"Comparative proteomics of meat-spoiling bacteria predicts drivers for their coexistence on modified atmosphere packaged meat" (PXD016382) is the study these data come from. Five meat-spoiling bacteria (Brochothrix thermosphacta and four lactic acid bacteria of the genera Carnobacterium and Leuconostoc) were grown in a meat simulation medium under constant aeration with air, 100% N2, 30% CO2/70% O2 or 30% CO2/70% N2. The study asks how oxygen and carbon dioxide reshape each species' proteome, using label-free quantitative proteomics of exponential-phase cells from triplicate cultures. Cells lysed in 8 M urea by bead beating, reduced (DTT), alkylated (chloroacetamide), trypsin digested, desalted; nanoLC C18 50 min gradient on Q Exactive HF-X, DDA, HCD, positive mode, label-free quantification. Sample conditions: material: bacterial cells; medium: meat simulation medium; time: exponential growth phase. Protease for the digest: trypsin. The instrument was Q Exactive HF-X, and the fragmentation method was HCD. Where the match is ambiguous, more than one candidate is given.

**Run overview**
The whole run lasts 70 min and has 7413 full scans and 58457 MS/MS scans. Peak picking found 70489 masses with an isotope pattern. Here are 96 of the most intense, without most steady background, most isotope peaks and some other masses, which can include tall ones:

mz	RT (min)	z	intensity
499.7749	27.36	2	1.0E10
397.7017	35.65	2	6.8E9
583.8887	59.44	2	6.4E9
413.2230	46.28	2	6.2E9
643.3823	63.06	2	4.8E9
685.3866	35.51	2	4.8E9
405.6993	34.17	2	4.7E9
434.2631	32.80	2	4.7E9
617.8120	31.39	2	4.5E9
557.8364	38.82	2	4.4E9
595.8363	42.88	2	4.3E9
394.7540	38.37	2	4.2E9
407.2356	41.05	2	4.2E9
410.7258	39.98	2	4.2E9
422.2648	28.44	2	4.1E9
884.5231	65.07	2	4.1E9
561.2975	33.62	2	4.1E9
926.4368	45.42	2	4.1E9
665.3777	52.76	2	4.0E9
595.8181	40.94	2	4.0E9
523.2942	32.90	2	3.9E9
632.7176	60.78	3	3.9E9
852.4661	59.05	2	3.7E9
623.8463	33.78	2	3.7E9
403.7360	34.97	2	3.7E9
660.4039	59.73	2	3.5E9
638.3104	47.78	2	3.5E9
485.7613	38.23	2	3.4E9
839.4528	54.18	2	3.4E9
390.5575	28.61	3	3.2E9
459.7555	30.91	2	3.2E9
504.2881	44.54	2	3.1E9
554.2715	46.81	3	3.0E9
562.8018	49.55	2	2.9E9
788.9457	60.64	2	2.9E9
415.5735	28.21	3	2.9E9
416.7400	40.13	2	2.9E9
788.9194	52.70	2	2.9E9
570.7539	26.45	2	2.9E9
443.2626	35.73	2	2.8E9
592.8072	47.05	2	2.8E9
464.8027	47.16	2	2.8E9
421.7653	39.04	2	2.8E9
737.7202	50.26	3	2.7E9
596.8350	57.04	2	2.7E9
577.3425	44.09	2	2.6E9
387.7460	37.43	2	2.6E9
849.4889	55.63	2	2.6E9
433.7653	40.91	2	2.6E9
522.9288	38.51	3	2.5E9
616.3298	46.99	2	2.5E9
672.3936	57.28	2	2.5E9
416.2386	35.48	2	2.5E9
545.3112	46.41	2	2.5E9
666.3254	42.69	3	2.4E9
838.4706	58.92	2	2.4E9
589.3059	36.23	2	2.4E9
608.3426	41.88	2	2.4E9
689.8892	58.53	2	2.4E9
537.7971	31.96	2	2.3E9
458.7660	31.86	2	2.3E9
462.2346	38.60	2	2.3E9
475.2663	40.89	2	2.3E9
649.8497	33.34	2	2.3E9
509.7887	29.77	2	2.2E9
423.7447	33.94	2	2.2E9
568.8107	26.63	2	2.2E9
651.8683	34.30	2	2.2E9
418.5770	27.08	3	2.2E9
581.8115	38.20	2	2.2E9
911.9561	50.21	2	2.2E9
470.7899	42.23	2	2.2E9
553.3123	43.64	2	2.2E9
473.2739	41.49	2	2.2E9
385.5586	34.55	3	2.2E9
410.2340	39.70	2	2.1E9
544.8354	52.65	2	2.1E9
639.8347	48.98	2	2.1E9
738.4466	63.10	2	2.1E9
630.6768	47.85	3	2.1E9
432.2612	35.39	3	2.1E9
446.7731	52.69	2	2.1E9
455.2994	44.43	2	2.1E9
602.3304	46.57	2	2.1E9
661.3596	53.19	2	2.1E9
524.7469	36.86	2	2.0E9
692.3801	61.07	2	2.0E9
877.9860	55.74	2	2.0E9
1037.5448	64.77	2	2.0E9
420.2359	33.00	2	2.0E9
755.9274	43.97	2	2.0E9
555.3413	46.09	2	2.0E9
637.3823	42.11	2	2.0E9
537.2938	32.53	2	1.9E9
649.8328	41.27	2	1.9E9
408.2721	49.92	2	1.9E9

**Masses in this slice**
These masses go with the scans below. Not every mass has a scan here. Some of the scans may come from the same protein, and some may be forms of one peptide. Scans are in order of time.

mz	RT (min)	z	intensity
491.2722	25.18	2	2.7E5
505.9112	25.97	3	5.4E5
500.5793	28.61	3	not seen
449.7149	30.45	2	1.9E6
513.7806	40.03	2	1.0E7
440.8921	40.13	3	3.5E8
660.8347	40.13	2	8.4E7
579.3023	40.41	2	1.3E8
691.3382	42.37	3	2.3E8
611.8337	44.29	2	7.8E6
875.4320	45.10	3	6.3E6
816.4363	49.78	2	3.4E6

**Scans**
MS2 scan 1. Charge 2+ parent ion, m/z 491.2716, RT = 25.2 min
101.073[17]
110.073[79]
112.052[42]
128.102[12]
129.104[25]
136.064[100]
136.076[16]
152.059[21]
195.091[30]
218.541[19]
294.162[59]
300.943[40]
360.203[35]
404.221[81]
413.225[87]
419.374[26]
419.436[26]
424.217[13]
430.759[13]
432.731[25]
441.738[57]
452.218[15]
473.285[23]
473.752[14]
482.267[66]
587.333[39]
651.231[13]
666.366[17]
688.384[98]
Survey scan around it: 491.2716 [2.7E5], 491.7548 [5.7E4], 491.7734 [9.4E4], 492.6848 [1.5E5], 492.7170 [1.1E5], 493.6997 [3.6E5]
Annotated peaks:
360.203  y4
473.285  y5 +I
587.333  y6 +N
688.384  y7 +T
413.225  y8++ +H
441.738  y9++ +G
294.162  b3 +VGH
404.221  y8-H2O++
432.731  y9-H2O++
129.104  a2
482.267  precursor-H2O++
195.091  int GH
110.073  imm H
Top candidate: VGHTNIGAGR
Est. probability: 0.99
From: 2,3-bisphosphoglycerate-independent phosphoglycerate mutase (pgm, A0A2X0R8V4)

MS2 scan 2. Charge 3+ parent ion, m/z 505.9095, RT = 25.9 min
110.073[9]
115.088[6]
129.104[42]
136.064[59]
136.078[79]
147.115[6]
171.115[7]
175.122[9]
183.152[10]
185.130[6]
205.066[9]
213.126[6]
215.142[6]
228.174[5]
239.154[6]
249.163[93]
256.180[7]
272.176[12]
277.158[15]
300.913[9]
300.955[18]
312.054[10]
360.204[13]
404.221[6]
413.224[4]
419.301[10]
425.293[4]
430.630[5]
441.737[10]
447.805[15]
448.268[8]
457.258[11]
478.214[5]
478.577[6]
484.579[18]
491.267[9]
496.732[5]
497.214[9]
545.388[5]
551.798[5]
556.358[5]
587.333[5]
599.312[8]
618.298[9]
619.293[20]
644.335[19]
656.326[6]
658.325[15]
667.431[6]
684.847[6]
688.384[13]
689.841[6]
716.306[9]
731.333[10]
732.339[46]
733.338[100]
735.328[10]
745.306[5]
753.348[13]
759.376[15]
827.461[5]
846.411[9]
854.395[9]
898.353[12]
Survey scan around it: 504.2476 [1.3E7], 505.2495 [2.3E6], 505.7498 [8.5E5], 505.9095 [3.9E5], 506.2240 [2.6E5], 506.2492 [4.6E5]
Against scan 1, this peptide measures about 534.18 Da heavier. Recurring here: that scan's y4, y6, y7, y8++ and y9++.
Annotated peaks:
175.122  y1 +R
360.204  y4 +GAG
587.333  y6 +NI
688.384  y7 +T
413.224  y8++ +H
441.737  y9++ +G
491.267  y10++ +V
599.312  y12++ +SE
656.326  y13++ +N
684.847  y14++ +G
205.066  b2 +M[+15.9949]G
404.221  y8-H2O++
484.579  precursor-CH4SO+++
110.073  imm H
Top candidate: M[+15.9949]GNSEVGHTNIGAGR
Est. probability: 0.90
From: 2,3-bisphosphoglycerate-independent phosphoglycerate mutase (pgm, A0A2X0R8V4)

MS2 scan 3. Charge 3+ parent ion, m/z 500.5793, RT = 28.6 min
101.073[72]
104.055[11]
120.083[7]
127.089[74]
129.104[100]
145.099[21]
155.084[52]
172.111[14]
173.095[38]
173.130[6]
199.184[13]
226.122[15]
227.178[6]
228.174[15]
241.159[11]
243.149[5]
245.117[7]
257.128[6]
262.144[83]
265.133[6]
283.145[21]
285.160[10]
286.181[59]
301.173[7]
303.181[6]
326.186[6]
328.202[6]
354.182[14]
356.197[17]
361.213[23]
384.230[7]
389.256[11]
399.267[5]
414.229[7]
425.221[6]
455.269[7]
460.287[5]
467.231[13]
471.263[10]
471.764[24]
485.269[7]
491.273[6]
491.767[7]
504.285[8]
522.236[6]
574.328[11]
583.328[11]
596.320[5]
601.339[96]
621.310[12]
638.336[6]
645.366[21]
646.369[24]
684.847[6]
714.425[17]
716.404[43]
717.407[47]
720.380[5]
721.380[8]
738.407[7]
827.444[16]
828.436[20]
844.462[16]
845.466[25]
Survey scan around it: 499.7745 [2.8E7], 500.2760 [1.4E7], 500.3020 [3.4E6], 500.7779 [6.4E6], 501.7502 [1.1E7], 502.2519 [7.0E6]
Annotated peaks:
303.181  y3 +AGR
491.273  y10++
684.847  y14++
104.055  imm M
Top candidate: MGNSEVGHTNIGAGR
Est. probability: 0.25
From: 2,3-bisphosphoglycerate-independent phosphoglycerate mutase (pgm, A0A2X0R8V4), if the peptide is right

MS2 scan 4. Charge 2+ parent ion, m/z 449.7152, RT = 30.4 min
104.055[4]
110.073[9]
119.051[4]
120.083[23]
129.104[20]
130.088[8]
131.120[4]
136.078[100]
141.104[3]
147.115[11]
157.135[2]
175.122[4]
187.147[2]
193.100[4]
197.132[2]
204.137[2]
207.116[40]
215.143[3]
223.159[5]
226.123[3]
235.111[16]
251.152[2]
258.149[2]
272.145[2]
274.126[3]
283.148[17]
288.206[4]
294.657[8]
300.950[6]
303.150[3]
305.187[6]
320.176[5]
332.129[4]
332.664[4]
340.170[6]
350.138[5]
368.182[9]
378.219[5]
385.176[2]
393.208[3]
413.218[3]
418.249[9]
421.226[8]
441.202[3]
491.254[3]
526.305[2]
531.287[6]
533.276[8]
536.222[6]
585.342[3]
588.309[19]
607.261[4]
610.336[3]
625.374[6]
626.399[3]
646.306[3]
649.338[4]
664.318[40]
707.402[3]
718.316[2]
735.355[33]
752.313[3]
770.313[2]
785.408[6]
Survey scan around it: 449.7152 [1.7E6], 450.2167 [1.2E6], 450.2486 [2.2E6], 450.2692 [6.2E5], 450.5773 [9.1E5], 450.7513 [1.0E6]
Annotated peaks:
147.115  y1 +K
418.249  y3 +RD
533.276  y4 +D
664.318  y5 +M
332.664  y5++
735.355  y6 +A
368.182  y6++
235.111  b2 +YA
752.313  b6
129.104  y1-H2O
130.088  y1-NH3
646.306  y5-H2O
207.116  a2
441.202  precursor-NH3++
104.055  imm M
136.078  imm Y
Top candidate: YAMDRDK
Est. probability: 0.98
From: 2,3-bisphosphoglycerate-independent phosphoglycerate mutase (pgm, A0A2X0R8V4)

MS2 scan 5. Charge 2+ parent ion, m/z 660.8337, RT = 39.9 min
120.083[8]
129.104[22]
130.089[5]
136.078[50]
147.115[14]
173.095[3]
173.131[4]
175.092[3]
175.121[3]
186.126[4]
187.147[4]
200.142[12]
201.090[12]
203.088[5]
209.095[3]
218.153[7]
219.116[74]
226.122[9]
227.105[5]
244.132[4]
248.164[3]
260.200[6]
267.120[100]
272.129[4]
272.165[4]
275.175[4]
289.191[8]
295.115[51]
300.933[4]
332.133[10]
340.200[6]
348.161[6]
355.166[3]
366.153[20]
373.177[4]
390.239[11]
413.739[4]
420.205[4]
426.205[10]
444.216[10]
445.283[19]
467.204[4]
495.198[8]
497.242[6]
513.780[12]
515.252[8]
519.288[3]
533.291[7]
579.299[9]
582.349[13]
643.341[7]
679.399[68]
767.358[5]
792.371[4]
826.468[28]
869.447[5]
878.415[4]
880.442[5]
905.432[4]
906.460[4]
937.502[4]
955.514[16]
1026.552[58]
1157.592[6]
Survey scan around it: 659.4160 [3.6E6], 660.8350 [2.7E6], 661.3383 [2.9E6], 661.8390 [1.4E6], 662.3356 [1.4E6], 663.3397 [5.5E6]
Annotated peaks:
147.115  y1 +K
260.200  y2 +L
445.283  y4 +GQ
582.349  y5 +H
679.399  y6 +P
340.200  y6++
826.468  y7 +F
413.739  y7++
955.514  y8 +E
1026.552  y9 +A
513.780  y9++
1157.592  y10 +M
579.299  y10++
295.115  b2 +YM
366.153  b3 +A
495.198  b4 +E
467.204  b8++
129.104  y1-H2O
130.089  y1-NH3
937.502  y8-H2O
267.120  a2
173.095  int AE-CO
175.092  int MA-CO
201.090  int AE
203.088  int MA
332.133  int MAE
348.161  int AEF
420.205  int PHGQ
533.291  int PHGQL
120.083  imm F
136.078  imm Y
Top candidate: YMAEFPHGQLK
Est. probability: 0.99
From: 2,3-bisphosphoglycerate-independent phosphoglycerate mutase (pgm, A0A2X0R8V4)

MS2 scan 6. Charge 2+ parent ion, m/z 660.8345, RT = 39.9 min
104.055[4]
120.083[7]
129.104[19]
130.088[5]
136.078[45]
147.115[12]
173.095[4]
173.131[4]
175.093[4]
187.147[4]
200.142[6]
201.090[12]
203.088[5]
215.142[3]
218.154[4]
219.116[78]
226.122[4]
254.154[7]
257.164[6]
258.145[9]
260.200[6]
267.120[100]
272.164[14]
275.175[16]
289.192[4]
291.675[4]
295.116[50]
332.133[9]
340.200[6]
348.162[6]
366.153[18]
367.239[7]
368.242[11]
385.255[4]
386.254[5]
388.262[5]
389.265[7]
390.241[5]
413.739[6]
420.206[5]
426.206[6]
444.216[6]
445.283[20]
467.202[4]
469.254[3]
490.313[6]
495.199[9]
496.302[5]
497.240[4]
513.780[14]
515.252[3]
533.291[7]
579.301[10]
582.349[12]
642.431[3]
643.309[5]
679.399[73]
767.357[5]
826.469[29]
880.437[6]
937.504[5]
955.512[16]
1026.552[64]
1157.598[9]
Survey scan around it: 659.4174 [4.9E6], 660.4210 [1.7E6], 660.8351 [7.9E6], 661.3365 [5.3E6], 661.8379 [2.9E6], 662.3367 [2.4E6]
Same precursor as scan 5 and at about the same time. Recurring here: scan 5's y6++, y7, y7++, y8, y9, y9++, y10 and y10++.
Annotated peaks:
147.115  y1 +K
260.200  y2 +L
388.262  y3 +Q
445.283  y4 +G
582.349  y5 +H
291.675  y5++
679.399  y6 +P
340.200  y6++
826.469  y7 +F
413.739  y7++
955.512  y8 +E
1026.552  y9 +A
513.780  y9++
1157.598  y10 +M
579.301  y10++
295.116  b2 +YM
366.153  b3 +A
495.199  b4 +E
467.202  b8++
129.104  y1-H2O
130.088  y1-NH3
937.504  y8-H2O
469.254  y8-H2O++
267.120  a2
173.095  int AE-CO
175.093  int MA-CO
201.090  int AE
203.088  int MA
332.133  int MAE
348.162  int AEF
420.206  int PHGQ
533.291  int PHGQL
104.055  imm M
120.083  imm F
136.078  imm Y
Top candidate: YMAEFPHGQLK
Est. probability: 0.99
From: 2,3-bisphosphoglycerate-independent phosphoglycerate mutase (pgm, A0A2X0R8V4)

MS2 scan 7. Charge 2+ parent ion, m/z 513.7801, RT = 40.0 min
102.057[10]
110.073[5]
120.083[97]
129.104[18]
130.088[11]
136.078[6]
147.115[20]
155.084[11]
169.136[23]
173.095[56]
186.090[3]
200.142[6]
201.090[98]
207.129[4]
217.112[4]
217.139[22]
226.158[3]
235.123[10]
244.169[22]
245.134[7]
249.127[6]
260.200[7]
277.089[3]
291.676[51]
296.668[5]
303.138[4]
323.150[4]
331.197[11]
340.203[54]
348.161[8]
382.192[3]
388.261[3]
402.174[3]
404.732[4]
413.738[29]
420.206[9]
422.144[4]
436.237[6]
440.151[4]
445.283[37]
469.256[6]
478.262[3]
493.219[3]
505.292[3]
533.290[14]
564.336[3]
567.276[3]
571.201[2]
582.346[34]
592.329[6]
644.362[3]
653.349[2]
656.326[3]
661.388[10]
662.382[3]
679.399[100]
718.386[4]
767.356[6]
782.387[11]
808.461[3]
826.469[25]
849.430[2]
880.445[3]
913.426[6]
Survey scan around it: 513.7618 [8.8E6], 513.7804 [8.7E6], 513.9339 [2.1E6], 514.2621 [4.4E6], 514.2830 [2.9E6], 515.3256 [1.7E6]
Compared with scan 5, the neutral mass is about 294.11 Da lighter. The peaks in common include scan 5's y1, y2, y4, y5, y6, y6++, y7 and y7++. Shifted by that mass: that scan's b4 to 201.090 (b2 here).
Annotated peaks:
147.115  y1 +K
260.200  y2 +L
388.261  y3 +Q
445.283  y4 +G
582.346  y5 +H
291.676  y5++
679.399  y6 +P
340.203  y6++
826.469  y7 +F
413.738  y7++
478.262  y8++ +E
201.090  b2 +AE
348.161  b3 +F
767.356  b7
880.445  b8 +L
129.104  y1-H2O
130.088  y1-NH3
469.256  y8-H2O++
173.095  a2
186.090  int GQ
207.129  int PH-CO
235.123  int PH
245.134  int FP
323.150  int HGQ
382.192  int FPH
420.206  int PHGQ
436.237  int HGQL
533.290  int PHGQL
102.057  imm E
110.073  imm H
120.083  imm F
Top candidate: AEFPHGQLK
Est. probability: 0.99
From: 2,3-bisphosphoglycerate-independent phosphoglycerate mutase (pgm, A0A2X0R8V4)

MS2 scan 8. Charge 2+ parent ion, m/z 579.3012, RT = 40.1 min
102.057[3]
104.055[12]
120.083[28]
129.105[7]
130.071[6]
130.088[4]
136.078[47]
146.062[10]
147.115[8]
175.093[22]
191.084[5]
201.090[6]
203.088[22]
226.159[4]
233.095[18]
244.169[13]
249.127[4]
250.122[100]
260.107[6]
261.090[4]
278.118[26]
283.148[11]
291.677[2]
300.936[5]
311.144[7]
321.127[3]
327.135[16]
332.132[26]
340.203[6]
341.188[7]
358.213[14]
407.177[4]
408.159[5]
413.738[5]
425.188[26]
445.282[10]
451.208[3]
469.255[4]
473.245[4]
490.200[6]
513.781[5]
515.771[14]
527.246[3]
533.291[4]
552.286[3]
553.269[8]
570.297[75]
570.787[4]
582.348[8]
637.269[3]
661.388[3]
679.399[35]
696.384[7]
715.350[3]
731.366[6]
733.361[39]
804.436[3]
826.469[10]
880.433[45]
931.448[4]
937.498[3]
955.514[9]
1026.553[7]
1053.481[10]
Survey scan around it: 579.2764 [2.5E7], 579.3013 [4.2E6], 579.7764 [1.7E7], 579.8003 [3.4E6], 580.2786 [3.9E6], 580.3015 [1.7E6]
Against scan 7, the neutral mass is about 131.04 Da heavier. The peaks in common include scan 7's y1, y4, y5, y5++, y6, y6++, y7 and y7++. Shifted by that mass: scan 7's b2 to 332.132 (b3 here).
Annotated peaks:
147.115  y1 +K
445.282  y4 +GQL
582.348  y5 +H
291.677  y5++
679.399  y6 +P
340.203  y6++
826.469  y7 +F
413.738  y7++
955.514  y8 +E
1026.553  y9 +A
513.781  y9++
203.088  b2 +MA
332.132  b3 +E
129.105  y1-H2O
130.088  y1-NH3
937.498  y8-H2O
469.255  y8-H2O++
175.093  a2
570.297  precursor-H2O++
570.787  precursor-NH3++
533.291  int PHGQL
102.057  imm E
104.055  imm M
120.083  imm F
Top candidate: MAEFPHGQLK
Est. probability: 0.99
From: 2,3-bisphosphoglycerate-independent phosphoglycerate mutase (pgm, A0A2X0R8V4)

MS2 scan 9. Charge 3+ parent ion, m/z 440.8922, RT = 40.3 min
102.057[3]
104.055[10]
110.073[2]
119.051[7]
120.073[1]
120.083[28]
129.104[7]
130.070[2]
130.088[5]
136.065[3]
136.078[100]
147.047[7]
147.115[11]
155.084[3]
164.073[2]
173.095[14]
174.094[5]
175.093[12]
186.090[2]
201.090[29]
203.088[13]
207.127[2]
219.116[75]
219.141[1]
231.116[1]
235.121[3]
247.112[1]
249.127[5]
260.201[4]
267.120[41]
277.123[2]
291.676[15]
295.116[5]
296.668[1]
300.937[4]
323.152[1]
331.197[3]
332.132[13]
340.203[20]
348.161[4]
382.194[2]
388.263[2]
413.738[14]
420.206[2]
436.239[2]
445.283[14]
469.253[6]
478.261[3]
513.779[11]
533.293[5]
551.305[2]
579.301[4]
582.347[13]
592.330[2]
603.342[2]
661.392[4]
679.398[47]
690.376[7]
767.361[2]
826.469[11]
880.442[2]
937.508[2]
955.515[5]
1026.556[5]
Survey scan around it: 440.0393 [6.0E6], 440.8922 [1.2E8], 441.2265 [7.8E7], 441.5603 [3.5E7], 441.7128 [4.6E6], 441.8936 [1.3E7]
The same neutral mass as scan 6, at another charge and at about the same time. The peaks in common include scan 6's y6, y6++, y7, y7++, y8, y9, y9++ and y10++.
Annotated peaks:
147.115  y1 +K
260.201  y2 +L
388.263  y3 +Q
445.283  y4 +G
582.347  y5 +H
291.676  y5++
679.398  y6 +P
340.203  y6++
826.469  y7 +F
413.738  y7++
955.515  y8 +E
478.261  y8++
1026.556  y9 +A
513.779  y9++
579.301  y10++ +M
295.116  b2 +YM
129.104  y1-H2O
130.088  y1-NH3
937.508  y8-H2O
469.253  y8-H2O++
267.120  a2
173.095  int AE-CO
175.093  int MA-CO
186.090  int GQ
201.090  int AE
203.088  int MA
207.127  int PH-CO
235.121  int PH
249.127  int EF-CO
277.123  int EF
323.152  int HGQ
332.132  int MAE
348.161  int AEF
382.194  int FPH
420.206  int PHGQ
436.239  int HGQL
533.293  int PHGQL
102.057  imm E
104.055  imm M
110.073  imm H
120.083  imm F
136.078  imm Y
Top candidate: YMAEFPHGQLK
Est. probability: 0.99
From: 2,3-bisphosphoglycerate-independent phosphoglycerate mutase (pgm, A0A2X0R8V4)

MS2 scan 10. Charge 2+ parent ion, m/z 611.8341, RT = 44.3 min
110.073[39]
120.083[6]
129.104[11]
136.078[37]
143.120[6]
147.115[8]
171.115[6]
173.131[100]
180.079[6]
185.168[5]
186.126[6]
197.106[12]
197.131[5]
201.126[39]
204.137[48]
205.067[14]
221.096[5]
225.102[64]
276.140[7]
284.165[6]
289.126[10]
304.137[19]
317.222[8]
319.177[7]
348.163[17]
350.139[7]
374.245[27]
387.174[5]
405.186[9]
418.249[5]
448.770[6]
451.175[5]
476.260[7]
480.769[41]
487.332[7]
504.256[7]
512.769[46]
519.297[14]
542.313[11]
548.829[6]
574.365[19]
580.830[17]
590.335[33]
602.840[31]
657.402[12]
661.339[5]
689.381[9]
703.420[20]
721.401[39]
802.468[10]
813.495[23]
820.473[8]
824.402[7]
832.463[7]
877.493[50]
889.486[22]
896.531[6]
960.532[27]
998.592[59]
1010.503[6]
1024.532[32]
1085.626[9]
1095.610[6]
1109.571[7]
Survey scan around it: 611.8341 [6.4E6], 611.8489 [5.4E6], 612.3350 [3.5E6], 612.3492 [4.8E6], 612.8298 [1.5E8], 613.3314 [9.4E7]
Annotated peaks:
319.177  y3 +SGR
418.249  y4 +V
519.297  y5 +T
590.335  y6 +A
703.420  y7 +I
832.463  y8 +E
889.486  y9 +G
1109.571  y11 +GY
171.115  b2 +LG
143.120  a2
136.078  imm Y
Top candidate: LGYGEIATVSGR
Est. probability: 0.90
From: 2,3-bisphosphoglycerate-independent phosphoglycerate mutase (pgm, A0A2X0R8V4)
Looks chimeric with: SIM[+15.9949]GVM[+15.9949]SLGIGK, 2+, precursor 612.83. Ions: y1 147.115, b2 201.126, y2 204.137, y3 317.222, b3 348.163, y4 374.245, b4 405.186, y5 487.332, b5 504.256, y6 574.365, y7 721.401, y8 820.473, y9 877.493, y10 1024.532

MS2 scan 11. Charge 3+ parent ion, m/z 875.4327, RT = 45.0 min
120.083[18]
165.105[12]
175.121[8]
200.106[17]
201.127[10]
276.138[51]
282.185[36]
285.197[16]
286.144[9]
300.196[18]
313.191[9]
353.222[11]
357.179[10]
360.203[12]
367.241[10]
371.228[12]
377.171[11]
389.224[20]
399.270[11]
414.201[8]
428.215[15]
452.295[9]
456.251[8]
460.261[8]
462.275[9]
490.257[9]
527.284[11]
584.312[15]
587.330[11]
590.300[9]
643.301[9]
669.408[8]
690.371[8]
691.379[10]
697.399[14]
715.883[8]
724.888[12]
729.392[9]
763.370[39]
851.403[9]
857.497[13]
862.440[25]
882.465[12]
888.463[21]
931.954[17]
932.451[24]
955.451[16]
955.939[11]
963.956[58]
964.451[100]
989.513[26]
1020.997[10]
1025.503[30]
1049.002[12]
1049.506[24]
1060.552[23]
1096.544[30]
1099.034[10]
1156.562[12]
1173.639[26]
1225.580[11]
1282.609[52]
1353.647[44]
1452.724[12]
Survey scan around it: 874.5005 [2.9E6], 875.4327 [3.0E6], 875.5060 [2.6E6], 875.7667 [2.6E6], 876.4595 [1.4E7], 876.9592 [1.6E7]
Relative to scan 2, this peptide measures about 1108.57 Da heavier. Recurring here: that scan's y1, y4 and y6.
Annotated peaks:
175.121  y1 +R
360.203  y4 +GAG
587.330  y6 +NI
882.465  y9 +GHT
851.403  y17++
964.451  y19++ +PE
1020.997  y20++ +L
1049.506  y21++ +G
1099.034  y22++ +V
1156.562  y23++ +D
200.106  b3 +AAG
313.191  b4 +L
428.215  b5 +D
527.284  b6 +V
584.312  b7 +G
697.399  b8 +L
1225.580  b26++
590.300  y12-H2O++
932.451  y19-CH4SO++
955.451  y19-H2O++
955.939  y19-NH3++
285.197  a4
286.144  int GLD
357.179  int AGLD
367.241  int VGLP
Top candidate: AAGLDVGLPEGQM[+15.9949]GN[+0.9840]SEVGHTNIGAGR
Est. probability: 0.65
Other contenders: AAGLDVGLPEGQ[+0.9840]M[+15.9949]GNSEVGHTNIGAGR [0.15]
The fragments leave the site open.
From: 2,3-bisphosphoglycerate-independent phosphoglycerate mutase (pgm, A0A2X0R8V4), if the peptide is right

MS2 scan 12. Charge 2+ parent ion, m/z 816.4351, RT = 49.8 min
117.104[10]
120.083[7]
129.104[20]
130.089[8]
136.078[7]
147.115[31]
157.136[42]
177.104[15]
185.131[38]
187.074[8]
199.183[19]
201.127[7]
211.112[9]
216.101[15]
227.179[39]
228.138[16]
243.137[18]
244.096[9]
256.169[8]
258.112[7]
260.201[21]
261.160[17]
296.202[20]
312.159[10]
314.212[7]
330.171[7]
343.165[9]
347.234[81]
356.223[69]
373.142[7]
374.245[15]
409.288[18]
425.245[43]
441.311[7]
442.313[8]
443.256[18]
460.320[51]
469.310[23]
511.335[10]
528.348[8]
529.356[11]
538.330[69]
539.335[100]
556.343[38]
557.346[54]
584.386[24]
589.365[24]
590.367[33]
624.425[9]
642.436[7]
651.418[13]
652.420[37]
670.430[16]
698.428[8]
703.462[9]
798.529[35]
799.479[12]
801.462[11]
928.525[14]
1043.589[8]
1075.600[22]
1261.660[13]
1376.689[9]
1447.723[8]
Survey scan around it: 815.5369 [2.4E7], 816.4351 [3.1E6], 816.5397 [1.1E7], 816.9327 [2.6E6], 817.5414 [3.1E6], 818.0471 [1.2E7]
Annotated peaks:
147.115  y1 +K
261.160  y2 +N
374.245  y3 +L
584.386  y5 +PI
698.428  y6 +N
799.479  y7 +T
928.525  y8 +Q[+0.9840]
1075.600  y9 +F
1261.660  y11 +GE
1376.689  y12 +D
1447.723  y13 +A
185.131  b2 +AI
256.169  b3 +A
129.104  y1-H2O
130.089  y1-NH3
157.136  a2
244.096  int ADG
373.142  int ADGE
120.083  imm F
Top candidate: AIADGEFQ[+0.9840]TNPILNK
Est. probability: 0.98
From: 2,3-bisphosphoglycerate-independent phosphoglycerate mutase (pgm, A0A2X0R8V4)

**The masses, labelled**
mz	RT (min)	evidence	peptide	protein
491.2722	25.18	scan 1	VGHTNIGAGR	pgm
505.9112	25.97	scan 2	M[+15.9949]GNSEVGHTNIGAGR	pgm
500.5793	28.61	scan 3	MGNSEVGHTNIGAGR (only a guess)	pgm, if the peptide is right
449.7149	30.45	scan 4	YAMDRDK	pgm
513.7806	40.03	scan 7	AEFPHGQLK	pgm
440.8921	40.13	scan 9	YMAEFPHGQLK	pgm
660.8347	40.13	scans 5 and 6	YMAEFPHGQLK	pgm
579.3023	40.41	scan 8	MAEFPHGQLK	pgm
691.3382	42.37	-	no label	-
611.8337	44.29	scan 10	LGYGEIATVSGR	pgm
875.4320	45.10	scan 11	AAGLDVGLPEGQM[+15.9949]GN[+0.9840]SEVGHTNIGAGR (uncertain)	pgm, if the peptide is right
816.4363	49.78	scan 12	AIADGEFQ[+0.9840]TNPILNK	pgm

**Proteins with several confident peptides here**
- Scans 1, 2, 4, 5, 6, 7, 8, 9, 10 and 12: 8 peptides of 2,3-bisphosphoglycerate-independent phosphoglycerate mutase (pgm, A0A2X0R8V4). These scans cover residues 36-46, 59-73, 85-99, 174-185 and 187-193 of its 509 residues. Scans 3 and 11 may belong here too.